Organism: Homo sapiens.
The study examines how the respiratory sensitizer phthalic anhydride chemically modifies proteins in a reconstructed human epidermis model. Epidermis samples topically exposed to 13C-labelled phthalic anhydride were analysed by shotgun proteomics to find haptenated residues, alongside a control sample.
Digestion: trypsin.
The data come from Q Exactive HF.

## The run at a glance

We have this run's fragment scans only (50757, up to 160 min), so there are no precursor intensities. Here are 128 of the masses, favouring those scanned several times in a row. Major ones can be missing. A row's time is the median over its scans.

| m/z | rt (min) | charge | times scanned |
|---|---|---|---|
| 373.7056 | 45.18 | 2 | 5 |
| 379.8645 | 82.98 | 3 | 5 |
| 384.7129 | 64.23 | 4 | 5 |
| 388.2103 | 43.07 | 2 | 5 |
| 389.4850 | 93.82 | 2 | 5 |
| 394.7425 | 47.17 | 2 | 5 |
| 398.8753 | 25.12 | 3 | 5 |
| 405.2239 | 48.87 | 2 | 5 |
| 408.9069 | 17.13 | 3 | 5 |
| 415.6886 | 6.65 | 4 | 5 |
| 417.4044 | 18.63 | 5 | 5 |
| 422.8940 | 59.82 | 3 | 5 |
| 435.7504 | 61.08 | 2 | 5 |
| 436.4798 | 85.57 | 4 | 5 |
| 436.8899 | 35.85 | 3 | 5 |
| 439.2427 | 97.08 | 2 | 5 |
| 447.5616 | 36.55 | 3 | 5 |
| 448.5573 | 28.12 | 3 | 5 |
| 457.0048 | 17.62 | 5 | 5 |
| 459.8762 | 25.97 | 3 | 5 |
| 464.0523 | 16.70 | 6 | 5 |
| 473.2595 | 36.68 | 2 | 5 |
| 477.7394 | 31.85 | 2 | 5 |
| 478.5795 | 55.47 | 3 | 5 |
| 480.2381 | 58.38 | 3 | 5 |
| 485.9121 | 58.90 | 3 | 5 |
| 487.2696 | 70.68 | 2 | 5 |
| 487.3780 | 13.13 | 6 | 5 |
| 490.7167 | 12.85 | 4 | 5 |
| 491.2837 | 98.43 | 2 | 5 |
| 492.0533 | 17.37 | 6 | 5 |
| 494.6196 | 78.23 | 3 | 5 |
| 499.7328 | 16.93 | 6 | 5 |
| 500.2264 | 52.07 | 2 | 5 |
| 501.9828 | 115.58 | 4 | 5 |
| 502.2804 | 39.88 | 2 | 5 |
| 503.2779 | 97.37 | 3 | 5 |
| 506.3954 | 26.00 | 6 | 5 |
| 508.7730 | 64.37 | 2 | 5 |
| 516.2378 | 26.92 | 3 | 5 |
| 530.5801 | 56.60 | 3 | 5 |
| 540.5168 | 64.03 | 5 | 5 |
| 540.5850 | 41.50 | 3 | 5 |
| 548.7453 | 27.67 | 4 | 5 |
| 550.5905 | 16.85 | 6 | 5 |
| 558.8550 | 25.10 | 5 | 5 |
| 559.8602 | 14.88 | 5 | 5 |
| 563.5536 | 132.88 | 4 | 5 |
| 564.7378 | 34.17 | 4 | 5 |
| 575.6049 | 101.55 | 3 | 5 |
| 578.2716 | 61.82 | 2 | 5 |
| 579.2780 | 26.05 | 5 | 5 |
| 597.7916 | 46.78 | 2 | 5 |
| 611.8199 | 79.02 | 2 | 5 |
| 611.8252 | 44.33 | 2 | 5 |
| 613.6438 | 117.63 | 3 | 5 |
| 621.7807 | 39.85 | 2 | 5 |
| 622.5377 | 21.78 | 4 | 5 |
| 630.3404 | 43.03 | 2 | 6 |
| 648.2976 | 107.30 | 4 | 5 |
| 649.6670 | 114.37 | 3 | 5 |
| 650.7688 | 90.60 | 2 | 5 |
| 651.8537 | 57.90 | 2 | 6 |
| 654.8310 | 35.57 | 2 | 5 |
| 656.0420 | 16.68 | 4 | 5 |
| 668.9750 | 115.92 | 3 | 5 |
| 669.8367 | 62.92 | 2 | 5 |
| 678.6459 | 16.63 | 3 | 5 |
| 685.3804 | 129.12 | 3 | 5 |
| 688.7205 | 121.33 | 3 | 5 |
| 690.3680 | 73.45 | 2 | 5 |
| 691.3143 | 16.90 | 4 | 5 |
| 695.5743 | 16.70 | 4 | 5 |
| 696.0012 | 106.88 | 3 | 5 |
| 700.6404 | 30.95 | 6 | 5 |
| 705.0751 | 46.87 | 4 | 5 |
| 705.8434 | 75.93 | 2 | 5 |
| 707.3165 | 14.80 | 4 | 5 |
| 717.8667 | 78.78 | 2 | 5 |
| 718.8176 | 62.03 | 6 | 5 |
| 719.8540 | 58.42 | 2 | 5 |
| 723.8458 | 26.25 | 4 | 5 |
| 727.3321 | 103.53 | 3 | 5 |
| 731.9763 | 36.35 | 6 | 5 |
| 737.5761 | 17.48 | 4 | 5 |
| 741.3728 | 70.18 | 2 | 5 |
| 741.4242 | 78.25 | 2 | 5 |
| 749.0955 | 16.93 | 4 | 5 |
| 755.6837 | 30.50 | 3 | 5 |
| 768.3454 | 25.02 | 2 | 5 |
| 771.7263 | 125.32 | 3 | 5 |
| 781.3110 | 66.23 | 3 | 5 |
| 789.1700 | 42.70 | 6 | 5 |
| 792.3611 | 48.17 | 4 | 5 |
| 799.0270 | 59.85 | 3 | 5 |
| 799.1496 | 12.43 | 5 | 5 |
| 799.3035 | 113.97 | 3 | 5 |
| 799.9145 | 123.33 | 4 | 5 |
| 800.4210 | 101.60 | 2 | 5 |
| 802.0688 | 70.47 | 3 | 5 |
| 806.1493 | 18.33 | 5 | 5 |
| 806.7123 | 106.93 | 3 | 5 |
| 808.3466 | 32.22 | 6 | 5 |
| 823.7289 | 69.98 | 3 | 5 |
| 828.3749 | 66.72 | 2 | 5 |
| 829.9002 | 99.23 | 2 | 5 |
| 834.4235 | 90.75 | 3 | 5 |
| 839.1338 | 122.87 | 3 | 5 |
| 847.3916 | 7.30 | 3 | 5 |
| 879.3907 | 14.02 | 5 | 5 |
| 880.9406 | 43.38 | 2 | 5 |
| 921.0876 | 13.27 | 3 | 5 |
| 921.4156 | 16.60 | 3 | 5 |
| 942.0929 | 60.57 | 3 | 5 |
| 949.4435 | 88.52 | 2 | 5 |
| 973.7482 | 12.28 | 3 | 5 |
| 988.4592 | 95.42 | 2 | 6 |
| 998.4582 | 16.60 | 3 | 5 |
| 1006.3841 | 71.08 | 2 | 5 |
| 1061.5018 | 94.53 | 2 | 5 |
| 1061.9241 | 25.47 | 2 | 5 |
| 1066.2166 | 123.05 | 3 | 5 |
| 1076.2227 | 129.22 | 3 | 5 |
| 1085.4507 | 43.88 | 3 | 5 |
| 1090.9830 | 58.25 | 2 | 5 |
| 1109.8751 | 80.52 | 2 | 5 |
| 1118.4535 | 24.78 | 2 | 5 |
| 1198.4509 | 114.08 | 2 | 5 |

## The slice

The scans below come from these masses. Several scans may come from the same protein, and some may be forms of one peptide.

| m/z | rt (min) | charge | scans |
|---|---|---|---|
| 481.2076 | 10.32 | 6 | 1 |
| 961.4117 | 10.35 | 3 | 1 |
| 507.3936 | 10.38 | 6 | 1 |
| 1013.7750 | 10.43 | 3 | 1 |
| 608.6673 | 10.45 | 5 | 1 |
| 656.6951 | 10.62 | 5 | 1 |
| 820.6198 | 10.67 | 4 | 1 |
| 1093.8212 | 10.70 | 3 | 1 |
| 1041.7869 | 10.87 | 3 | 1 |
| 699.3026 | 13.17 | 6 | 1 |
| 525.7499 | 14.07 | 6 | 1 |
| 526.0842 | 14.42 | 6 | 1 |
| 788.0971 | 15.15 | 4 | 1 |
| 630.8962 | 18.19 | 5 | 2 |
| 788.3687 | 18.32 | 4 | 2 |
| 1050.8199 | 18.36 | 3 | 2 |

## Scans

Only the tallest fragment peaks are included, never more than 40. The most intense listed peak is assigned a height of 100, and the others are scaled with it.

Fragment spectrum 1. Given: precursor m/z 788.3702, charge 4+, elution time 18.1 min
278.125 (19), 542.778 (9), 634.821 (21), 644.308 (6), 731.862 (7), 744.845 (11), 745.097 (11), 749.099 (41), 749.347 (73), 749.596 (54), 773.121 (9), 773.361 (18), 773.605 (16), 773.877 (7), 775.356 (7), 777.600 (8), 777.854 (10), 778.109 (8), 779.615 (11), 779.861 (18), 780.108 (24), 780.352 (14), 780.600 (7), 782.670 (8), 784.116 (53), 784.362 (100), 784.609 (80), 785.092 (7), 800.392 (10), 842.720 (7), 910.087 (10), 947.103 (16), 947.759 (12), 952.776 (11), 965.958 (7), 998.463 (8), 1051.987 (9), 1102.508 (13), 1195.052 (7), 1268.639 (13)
Annotated peaks: b2-NH3 (278.125), y10^2+ (542.778), y12^2+ (634.821), y18^3+ (644.308), y14^2+ (731.862), y28^4+ (749.099), y28^4+ iso1 (749.347), y28^4+ iso2 (749.596), parent-NH3^4+ (784.116), parent-NH3^4+ iso1 (784.362), parent-NH3^4+ iso2 (784.609), y15^2+ (800.392), y24^3+ (842.720), y26^3+ (910.087), y27^3+ (952.776), y18^2+ (965.958), y28^3+ (998.463), y20^2+ (1051.987), y21^2+ (1102.508), y23^2+ (1195.052), y12 (1268.639)
Proposed peptide: R[+0.9840]HQTTHGQTGDTTEHGHPSHGQTIQTGSR - very low, 25%; alternatively RHQTTHGQTGDTTEHGHPSHGQTIQTGSR selected as M+1 - very low, 10%
From: Filaggrin-2 (FLG2, Q5D862), if the peptide is right

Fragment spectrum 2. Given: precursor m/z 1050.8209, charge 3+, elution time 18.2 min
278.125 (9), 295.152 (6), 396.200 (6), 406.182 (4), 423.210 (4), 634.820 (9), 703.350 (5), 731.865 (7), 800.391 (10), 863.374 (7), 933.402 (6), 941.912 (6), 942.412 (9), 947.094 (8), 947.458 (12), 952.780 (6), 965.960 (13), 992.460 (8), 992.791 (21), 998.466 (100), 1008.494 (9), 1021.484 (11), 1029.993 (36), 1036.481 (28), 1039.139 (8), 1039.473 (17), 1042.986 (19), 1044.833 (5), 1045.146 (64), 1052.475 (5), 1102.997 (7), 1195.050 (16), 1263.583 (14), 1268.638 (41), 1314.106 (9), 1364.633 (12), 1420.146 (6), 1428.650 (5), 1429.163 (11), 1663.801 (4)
Annotated peaks: b2-NH3 (278.125), b2 (295.152), b3-NH3 (406.182), b3 (423.210), y12^2+ (634.820), y13^2+ (703.350), y14^2+ (731.865), y15^2+ (800.391), b17-NH3^2+ (933.402), b17^2+ (941.912), b17^2+ iso1 (942.412), y18^2+ (965.960), y28^3+ (998.466), y20-H2O^2+ (1042.986), parent-NH3^3+ (1045.146), y23^2+ (1195.050), y24^2+ (1263.583), y12 (1268.638), y25^2+ (1314.106), y26^2+ (1364.633), y27-NH3^2+ (1420.146), y27^2+ (1428.650), y27^2+ iso1 (1429.163)
Proposed peptide: R[+0.9840]HQTTHGQTGDTTEHGHPSHGQTIQTGSR - fairly high, 90%
From: Filaggrin-2 (FLG2, Q5D862)

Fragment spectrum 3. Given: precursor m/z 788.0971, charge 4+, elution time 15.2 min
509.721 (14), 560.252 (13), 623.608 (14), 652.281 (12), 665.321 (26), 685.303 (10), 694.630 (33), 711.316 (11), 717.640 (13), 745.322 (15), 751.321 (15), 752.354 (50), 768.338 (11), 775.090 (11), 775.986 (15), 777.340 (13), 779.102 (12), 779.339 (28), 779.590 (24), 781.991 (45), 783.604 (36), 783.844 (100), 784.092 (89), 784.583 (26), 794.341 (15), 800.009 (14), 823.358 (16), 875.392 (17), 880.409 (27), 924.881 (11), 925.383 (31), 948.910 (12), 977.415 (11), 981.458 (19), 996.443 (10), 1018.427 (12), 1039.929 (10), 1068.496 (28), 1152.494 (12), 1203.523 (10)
Annotated peaks: b10^2+ (509.721), b5 (560.252), y7 (665.321), b21^3+ (694.630), y22^3+ (711.316), y8 (752.354), parent-NH3^4+ (783.844), parent-NH3^4+ iso1 (784.092), b24^3+ (800.009), y17-NH3^2+ (823.358), y18^2+ (875.392), y9 (880.409), b19^2+ (948.910), b20^2+ (977.415), y10 (981.458), b10 (1018.427), y11 (1068.496), y24^2+ (1152.494)
Proposed peptide: [+26.0157]-HGTTHGQTGDTSGHSQSGHGQSTQSGSSTTGR - very low, 25%
From: Filaggrin-2 (FLG2, Q5D862), if the peptide is right

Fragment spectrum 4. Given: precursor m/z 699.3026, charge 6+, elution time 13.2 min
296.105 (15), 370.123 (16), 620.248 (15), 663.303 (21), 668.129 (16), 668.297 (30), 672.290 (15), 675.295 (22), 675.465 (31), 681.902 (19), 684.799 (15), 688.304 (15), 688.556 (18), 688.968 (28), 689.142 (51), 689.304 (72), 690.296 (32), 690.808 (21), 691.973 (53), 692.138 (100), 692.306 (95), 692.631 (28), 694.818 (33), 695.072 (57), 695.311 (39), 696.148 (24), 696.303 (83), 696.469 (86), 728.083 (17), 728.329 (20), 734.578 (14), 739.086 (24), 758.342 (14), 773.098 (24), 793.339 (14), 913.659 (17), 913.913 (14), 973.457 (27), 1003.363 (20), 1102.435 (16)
Annotated peaks: b12^2+ (620.248), y12^2+ (663.303), parent-NH3^6+ (696.148), y9 (973.457), b10 (1003.363), b11 (1102.435)
Proposed peptide: SGHSESSDSEVHSGGSHTHSGHTHSQARSQHGESESTVHK selected as M+2 - very low, 20%; alternatively SGHSESSDSEVHSGGSHTHSGHTHSQARSQ[+0.9840]HGESESTVHK selected as M+1 - very low, 20%; alternatively SGHSESSDSEVHSGGSHTHSGHTHSQ[+0.9840]ARSQHGESESTVHK selected as M+1 - very low, 20%
From: Filaggrin-2 (FLG2, Q5D862), if the peptide is right

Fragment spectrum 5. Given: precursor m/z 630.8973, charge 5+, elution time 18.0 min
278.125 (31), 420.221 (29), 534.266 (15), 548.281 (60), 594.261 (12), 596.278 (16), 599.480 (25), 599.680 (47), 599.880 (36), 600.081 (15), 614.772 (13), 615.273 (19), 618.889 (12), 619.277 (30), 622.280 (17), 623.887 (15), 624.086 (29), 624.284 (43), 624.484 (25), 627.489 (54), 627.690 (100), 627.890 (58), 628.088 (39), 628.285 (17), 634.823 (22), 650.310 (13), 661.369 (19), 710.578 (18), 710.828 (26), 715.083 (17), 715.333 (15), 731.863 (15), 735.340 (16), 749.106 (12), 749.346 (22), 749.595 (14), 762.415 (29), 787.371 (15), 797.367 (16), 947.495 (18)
Annotated peaks: y4 (420.221), y10-NH3^2+ (534.266), y5 (548.281), y28^5+ (599.480), y28^5+ iso1 (599.680), y28^5+ iso2 (599.880), y28^5+ iso3 (600.081), y12^2+ (634.823), y6 (661.369), y14^2+ (731.863), y21^3+ (735.340), y7 (762.415), y9 (947.495)
Proposed peptide: RHQTTHGQTGDTTEHGHPSHGQTIQTGSR selected as M+1 - fairly high, 85%
From: Filaggrin-2 (FLG2, Q5D862)

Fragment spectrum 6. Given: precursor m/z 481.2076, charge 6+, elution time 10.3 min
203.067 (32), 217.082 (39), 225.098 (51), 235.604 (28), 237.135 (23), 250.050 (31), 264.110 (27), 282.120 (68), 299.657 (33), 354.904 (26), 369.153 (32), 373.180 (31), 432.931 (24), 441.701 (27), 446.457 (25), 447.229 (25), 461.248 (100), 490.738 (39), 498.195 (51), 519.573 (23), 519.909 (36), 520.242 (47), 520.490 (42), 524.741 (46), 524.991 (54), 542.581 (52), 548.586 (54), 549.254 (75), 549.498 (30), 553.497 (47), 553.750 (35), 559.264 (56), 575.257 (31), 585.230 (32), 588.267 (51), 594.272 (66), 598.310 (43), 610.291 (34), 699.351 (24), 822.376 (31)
Annotated peaks: int SD (203.067), int SE (217.082), int HS (225.098), int VH (237.135), b3-H2O (264.110), b3 (282.120), y5^2+ (299.657), b4 (369.153), y10^3+ (373.180), y4 (461.248), y9^2+ (490.738), b5 (498.195), y15^3+ (519.573), y15^3+ iso1 (519.909), y15^3+ iso2 (520.242), y16^3+ (548.586), y10^2+ (559.264), b6 (585.230), y17^3+ (594.272), y5 (598.310), y6 (699.351), y16^2+ (822.376)
Proposed peptide: SGHSESSDSEVHSGGSHTHSGHTHSQAR - fairly high, 90%
From: Filaggrin-2 (FLG2, Q5D862)

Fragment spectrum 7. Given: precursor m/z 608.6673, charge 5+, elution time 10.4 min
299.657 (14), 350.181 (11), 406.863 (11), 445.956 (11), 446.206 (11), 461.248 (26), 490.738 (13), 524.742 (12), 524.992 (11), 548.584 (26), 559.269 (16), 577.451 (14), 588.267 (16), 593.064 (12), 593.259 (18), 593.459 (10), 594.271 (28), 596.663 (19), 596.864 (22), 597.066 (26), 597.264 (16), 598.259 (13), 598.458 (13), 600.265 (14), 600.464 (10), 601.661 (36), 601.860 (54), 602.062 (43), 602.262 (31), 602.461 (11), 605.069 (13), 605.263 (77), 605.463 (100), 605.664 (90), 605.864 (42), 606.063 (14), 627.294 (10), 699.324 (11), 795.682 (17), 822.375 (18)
Annotated peaks: y5^2+ (299.657), y6^2+ (350.181), y11^3+ (406.863), y4 (461.248), y9^2+ (490.738), y16^3+ (548.584), y10^2+ (559.269), y17^3+ (594.271), parent-NH3^5+ (605.069), y18^3+ (627.294), y20^3+ (699.324), y23^3+ (795.682), y16^2+ (822.375)
Proposed peptide: RSGHSESSDSEVHSGGSHTHSGHTHSQAR selected as M+1 - fairly high, 90%
From: Filaggrin-2 (FLG2, Q5D862)

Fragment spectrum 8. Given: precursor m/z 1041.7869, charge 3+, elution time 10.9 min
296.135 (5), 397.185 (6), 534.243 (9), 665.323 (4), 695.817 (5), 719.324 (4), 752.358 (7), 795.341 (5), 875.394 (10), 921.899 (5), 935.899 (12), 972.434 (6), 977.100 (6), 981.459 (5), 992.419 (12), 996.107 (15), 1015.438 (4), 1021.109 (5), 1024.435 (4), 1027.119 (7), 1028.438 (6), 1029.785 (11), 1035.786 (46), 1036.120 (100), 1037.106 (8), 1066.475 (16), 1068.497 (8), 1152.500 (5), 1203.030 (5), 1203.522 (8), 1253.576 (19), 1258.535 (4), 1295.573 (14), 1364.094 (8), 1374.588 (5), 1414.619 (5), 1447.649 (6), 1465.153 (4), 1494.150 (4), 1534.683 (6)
Annotated peaks: b3 (296.135), b4 (397.185), b5 (534.243), y7 (665.323), y14^2+ (695.817), b7 (719.324), y8 (752.358), b16^2+ (795.341), y18^2+ (875.394), b19^2+ (935.899), y20^2+ (972.434), y30^3+ (977.100), y10 (981.459), b10 (992.419), y31^3+ (996.107), b21^2+ (1028.438), parent-H2O^3+ (1035.786), parent-NH3^3+ (1036.120), y22^2+ (1066.475), y11 (1068.497), y24^2+ (1152.500), y25^2+ (1203.030), y25^2+ iso1 (1203.522), y13 (1253.576), b26^2+ (1258.535), y27^2+ (1295.573), y28^2+ (1364.094), b14 (1374.588), y29^2+ (1414.619), y15 (1447.649), y30^2+ (1465.153), y16 (1534.683)
Proposed peptide: HGTTHGQTGDTSGHSQSGHGQSTQSGSSTTGR - high, 99%
From: Filaggrin-2 (FLG2, Q5D862)

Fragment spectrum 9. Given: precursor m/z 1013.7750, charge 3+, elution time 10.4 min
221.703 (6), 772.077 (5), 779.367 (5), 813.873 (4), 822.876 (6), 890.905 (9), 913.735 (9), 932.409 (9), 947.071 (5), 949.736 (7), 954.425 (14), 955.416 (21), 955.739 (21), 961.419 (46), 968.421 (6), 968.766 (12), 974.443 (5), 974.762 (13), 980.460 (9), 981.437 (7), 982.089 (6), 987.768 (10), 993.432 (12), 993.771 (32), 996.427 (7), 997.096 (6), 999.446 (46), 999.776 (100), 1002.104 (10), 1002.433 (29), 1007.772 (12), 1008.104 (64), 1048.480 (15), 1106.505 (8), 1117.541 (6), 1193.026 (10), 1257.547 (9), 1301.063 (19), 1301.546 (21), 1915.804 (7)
Annotated peaks: y16-NH3^2+ (813.873), y17^2+ (890.905), y27^3+ (932.409), b19^2+ (961.419), parent-NH3^3+ (1007.772), parent-NH3^3+ iso1 (1008.104), y20^2+ (1048.480), y10 (1117.541), y23^2+ (1193.026), y24^2+ (1257.547), y25^2+ (1301.063)
Proposed peptide: RSGHSESSDSEVHSGGSHTHSGHTHSQAR selected as M+1 - fairly high, 90%
From: Filaggrin-2 (FLG2, Q5D862)

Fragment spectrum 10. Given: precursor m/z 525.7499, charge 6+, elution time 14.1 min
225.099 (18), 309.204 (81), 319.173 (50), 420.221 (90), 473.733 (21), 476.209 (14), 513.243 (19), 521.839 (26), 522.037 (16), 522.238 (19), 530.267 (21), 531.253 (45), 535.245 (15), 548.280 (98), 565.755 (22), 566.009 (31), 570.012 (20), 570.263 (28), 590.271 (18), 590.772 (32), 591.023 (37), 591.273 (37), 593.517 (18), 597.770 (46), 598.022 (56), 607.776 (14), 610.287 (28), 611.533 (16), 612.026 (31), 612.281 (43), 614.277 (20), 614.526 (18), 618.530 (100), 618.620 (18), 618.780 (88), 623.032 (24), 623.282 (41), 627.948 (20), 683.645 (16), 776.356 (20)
Annotated peaks: y3 (319.173), y4 (420.221), b8^2+ (473.733), y5-H2O (530.267), y5-NH3 (531.253), y5 (548.280), b11^2+ (610.287), b17^3+ (627.948)
Proposed peptide: RHQTTHGQTGDTTEHGHPSHGQTIQTGSR - low, 60%
From: Filaggrin-2 (FLG2, Q5D862), if the peptide is right

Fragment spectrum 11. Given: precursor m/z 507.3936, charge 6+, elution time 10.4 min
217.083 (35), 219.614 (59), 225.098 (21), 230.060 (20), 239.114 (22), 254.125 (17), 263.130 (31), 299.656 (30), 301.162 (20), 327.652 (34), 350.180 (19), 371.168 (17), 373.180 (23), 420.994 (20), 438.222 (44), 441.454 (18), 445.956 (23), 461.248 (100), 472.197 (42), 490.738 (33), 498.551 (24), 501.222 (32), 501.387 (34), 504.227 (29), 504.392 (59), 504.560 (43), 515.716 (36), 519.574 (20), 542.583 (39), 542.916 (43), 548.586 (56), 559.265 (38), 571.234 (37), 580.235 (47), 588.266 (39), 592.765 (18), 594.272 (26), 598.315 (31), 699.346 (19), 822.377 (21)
Annotated peaks: int SE (217.083), b4^2+ (219.614), int HS (225.098), int HT (239.114), b5-H2O^2+ (254.125), b5^2+ (263.130), y5^2+ (299.656), b3 (301.162), b6^2+ (327.652), y6^2+ (350.180), b7^2+ (371.168), y10^3+ (373.180), b4 (438.222), y4 (461.248), b9^2+ (472.197), y9^2+ (490.738), parent-H2O^6+ (504.227), parent-NH3^6+ (504.392), parent-NH3^6+ iso1 (504.560), b10^2+ (515.716), y15^3+ (519.574), y16^3+ (548.586), y10^2+ (559.265), b11-H2O^2+ (571.234), b11^2+ (580.235), y17^3+ (594.272), y16^2+ (822.377)
Proposed peptide: RSGHSESSDSEVHSGGSHTHSGHTHSQAR selected as M+1 - high, 99%
From: Filaggrin-2 (FLG2, Q5D862)

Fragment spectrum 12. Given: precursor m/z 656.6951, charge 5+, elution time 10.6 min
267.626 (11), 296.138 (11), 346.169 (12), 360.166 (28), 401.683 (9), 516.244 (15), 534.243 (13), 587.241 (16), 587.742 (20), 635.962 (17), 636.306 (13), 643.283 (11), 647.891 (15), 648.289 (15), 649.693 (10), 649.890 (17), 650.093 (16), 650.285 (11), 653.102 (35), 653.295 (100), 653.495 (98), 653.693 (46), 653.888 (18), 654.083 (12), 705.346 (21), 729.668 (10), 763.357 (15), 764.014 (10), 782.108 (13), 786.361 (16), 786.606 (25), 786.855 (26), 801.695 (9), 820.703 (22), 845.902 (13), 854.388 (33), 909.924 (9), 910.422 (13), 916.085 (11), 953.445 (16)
Compared with scan 8, this peptide measures about 156.10 Da heavier. Recurring here: that scan's b3 and b5. Moved by the same mass, divided by the ion's charge: scan 8's y18^2+ to 953.445 (y19^2+ here).
Annotated peaks: b5^2+ (267.626), b3 (296.138), b7^2+ (360.166), b8-H2O^2+ (401.683), y15^3+ (516.244), b5 (534.243), y19^3+ (635.962), b20^3+ (643.283), parent-H2O^5+ (653.102), parent-NH3^5+ (653.295), parent-NH3^5+ iso1 (653.495), parent-NH3^5+ iso2 (653.693), parent-NH3^5+ iso3 (653.888), y14^2+ (705.346), y22^3+ (729.668), y23^3+ (763.357), y24^3+ (801.695), y25^3+ (820.703), y17^2+ (845.902), y26^3+ (854.388), y18^2+ (909.924), y18^2+ iso1 (910.422), y28^3+ (916.085), y19^2+ (953.445)
Proposed peptide: HGTTHGQTGDTSGHSQSGHGQSTQSGSSTTGRR - fairly high, 90%
From: Filaggrin-2 (FLG2, Q5D862)

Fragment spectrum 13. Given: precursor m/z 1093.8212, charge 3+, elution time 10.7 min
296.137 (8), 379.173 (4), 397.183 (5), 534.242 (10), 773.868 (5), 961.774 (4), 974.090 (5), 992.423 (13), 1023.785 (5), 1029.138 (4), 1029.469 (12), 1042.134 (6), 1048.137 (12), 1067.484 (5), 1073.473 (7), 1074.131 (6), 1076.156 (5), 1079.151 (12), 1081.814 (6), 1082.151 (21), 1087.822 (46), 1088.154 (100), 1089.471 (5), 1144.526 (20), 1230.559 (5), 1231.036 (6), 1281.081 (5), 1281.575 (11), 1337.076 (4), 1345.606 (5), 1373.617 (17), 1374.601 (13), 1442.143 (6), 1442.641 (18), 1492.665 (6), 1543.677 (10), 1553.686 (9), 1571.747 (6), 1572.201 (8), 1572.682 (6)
Relative to scan 8, the neutral mass is about 156.10 Da heavier. The peaks in common include that scan's b3, b4, b5, b10 and b14. Shifted by that mass, divided by the ion's charge: that scan's y14^2+ to 773.868 (y15^2+ here), y22^2+ to 1144.526 (y23^2+ here), y24^2+ to 1230.559 (y25^2+ here), y25^2+ to 1281.081 (y26^2+ here), y27^2+ to 1373.617 (y28^2+ here).
Annotated peaks: b3 (296.137), b4-H2O (379.173), b4 (397.183), b5 (534.242), y15^2+ (773.868), b10 (992.423), y31^3+ (1029.138), y31^3+ iso1 (1029.469), y32^3+ (1048.137), parent-H2O^3+ (1087.822), parent-NH3^3+ (1088.154), y23^2+ (1144.526), y25^2+ (1230.559), y26^2+ (1281.081), y26^2+ iso1 (1281.575), b28-NH3^2+ (1337.076), y28^2+ (1373.617), b14 (1374.601), y29^2+ (1442.143), y29^2+ iso1 (1442.641), y30^2+ (1492.665)
Proposed peptide: HGTTHGQTGDTSGHSQSGHGQSTQSGSSTTGRR - fairly high, 90%
From: Filaggrin-2 (FLG2, Q5D862)

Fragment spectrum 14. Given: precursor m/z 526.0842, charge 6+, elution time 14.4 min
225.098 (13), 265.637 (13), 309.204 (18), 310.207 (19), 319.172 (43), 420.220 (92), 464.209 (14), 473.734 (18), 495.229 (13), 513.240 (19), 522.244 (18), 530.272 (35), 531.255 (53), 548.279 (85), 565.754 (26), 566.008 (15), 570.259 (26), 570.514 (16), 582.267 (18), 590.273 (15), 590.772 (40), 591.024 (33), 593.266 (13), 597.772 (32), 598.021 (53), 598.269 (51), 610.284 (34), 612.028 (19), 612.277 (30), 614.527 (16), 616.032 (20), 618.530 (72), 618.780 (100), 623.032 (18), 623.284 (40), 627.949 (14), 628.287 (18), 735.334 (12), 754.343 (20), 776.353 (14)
Annotated peaks: y5-H2O^2+ (265.637), y3 (319.172), y4 (420.220), b8^2+ (473.734), y5-H2O (530.272), y5-NH3 (531.255), y5 (548.279), b16^3+ (582.267), b11^2+ (610.284), b17^3+ (627.949), b17^3+ iso1 (628.287), y21^3+ (735.334)
Proposed peptide: RHQTTHGQTGDTTEHGHPSHGQTIQTGSR selected as M+2 - fairly high, 90%
From: Filaggrin-2 (FLG2, Q5D862)

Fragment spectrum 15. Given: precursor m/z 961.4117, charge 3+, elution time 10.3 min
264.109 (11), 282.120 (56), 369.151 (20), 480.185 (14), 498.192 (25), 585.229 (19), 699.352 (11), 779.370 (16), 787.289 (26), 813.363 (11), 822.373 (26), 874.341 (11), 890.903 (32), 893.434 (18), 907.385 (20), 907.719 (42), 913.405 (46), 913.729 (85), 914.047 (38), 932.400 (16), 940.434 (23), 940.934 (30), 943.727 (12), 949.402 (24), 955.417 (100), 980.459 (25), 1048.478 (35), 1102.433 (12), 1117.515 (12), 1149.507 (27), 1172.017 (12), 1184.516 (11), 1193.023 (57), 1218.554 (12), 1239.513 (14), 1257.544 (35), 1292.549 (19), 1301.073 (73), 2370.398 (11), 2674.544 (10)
Same neutral mass as scan 6, in a different charge state and at about the same time. The peaks in common include scan 6's b3, b4, b5, b6, y6 and y16^2+.
Annotated peaks: b3-H2O (264.109), b3 (282.120), b4 (369.151), b5-H2O (480.185), b5 (498.192), b6 (585.229), y6 (699.352), b8 (787.289), y16-H2O^2+ (813.363), y16^2+ (822.373), b18-H2O^2+ (874.341), y17^2+ (890.903), y8 (893.434), y27^3+ (932.400), y18^2+ (940.434), y18^2+ iso1 (940.934), parent-H2O^3+ (955.417), y9 (980.459), y20^2+ (1048.478), b11 (1102.433), y10 (1117.515), y22^2+ (1149.507), y23-NH3^2+ (1184.516), y23^2+ (1193.023), y11 (1218.554), y24^2+ (1257.544), y25-NH3^2+ (1292.549), y25^2+ (1301.073)
Proposed peptide: SGHSESSDSEVHSGGSHTHSGHTHSQAR - fairly high, 90%
From: Filaggrin-2 (FLG2, Q5D862)

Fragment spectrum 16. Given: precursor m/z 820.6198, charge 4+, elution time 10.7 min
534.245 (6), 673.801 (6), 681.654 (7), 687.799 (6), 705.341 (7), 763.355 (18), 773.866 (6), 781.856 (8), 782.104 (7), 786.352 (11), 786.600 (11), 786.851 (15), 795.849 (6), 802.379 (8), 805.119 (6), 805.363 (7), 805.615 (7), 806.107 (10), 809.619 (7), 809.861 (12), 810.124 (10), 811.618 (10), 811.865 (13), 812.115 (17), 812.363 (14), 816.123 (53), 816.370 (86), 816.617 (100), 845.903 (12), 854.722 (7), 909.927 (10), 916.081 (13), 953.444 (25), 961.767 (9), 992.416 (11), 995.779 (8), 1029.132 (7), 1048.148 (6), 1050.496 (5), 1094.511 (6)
The same neutral mass as scan 13, at another charge and at about the same time. Shared peaks include scan 13's b5, b10, y15^2+, y31^3+ and y32^3+.
Annotated peaks: b5 (534.245), y20^3+ (681.654), b14^2+ (687.799), y14^2+ (705.341), y23^3+ (763.355), y15^2+ (773.866), b16-H2O^2+ (786.352), b16-H2O^2+ iso1 (786.851), y16^2+ (802.379), parent-H2O^4+ (816.123), parent-NH3^4+ (816.370), parent-NH3^4+ iso1 (816.617), y17^2+ (845.903), y18^2+ (909.927), y28^3+ (916.081), y19^2+ (953.444), y29^3+ (961.767), b10 (992.416), y31^3+ (1029.132), y32^3+ (1048.148), y21^2+ (1050.496)
Proposed peptide: HGTTHGQTGDTSGHSQSGHGQSTQSGSSTTGRR - fairly high, 90%
From: Filaggrin-2 (FLG2, Q5D862)

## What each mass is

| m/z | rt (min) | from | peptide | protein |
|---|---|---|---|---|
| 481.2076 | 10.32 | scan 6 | SGHSESSDSEVHSGGSHTHSGHTHSQAR | FLG2 |
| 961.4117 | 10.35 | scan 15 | SGHSESSDSEVHSGGSHTHSGHTHSQAR | FLG2 |
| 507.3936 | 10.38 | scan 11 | RSGHSESSDSEVHSGGSHTHSGHTHSQAR selected as M+1 | FLG2 |
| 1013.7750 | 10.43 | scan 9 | RSGHSESSDSEVHSGGSHTHSGHTHSQAR selected as M+1 | FLG2 |
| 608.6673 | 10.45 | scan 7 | RSGHSESSDSEVHSGGSHTHSGHTHSQAR selected as M+1 | FLG2 |
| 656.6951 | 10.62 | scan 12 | HGTTHGQTGDTSGHSQSGHGQSTQSGSSTTGRR | FLG2 |
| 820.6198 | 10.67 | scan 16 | HGTTHGQTGDTSGHSQSGHGQSTQSGSSTTGRR | FLG2 |
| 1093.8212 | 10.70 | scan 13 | HGTTHGQTGDTSGHSQSGHGQSTQSGSSTTGRR | FLG2 |
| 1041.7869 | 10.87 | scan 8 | HGTTHGQTGDTSGHSQSGHGQSTQSGSSTTGR | FLG2 |
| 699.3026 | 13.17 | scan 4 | SGHSESSDSEVHSGGSHTHSGHTHSQARSQHGESESTVHK selected as M+2 (only a guess) | FLG2, if the peptide is right |
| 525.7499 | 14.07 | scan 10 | RHQTTHGQTGDTTEHGHPSHGQTIQTGSR (uncertain) | FLG2, if the peptide is right |
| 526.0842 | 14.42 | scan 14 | RHQTTHGQTGDTTEHGHPSHGQTIQTGSR selected as M+2 | FLG2 |
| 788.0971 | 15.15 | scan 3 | [+26.0157]-HGTTHGQTGDTSGHSQSGHGQSTQSGSSTTGR (only a guess) | FLG2, if the peptide is right |
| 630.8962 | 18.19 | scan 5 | RHQTTHGQTGDTTEHGHPSHGQTIQTGSR selected as M+1 | FLG2 |
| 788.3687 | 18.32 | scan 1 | R[+0.9840]HQTTHGQTGDTTEHGHPSHGQTIQTGSR (only a guess) | FLG2, if the peptide is right |
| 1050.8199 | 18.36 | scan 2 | R[+0.9840]HQTTHGQTGDTTEHGHPSHGQTIQTGSR | FLG2 |

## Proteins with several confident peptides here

- Scans 2, 5, 6, 7, 8, 9, 11, 12, 13, 14, 15 and 16: 5 peptides of Filaggrin-2 (FLG2, Q5D862). These scans cover residues 1844-1905 and 1918-1946 of its 2391 residues. Scans 1, 3, 4 and 10 may belong here too.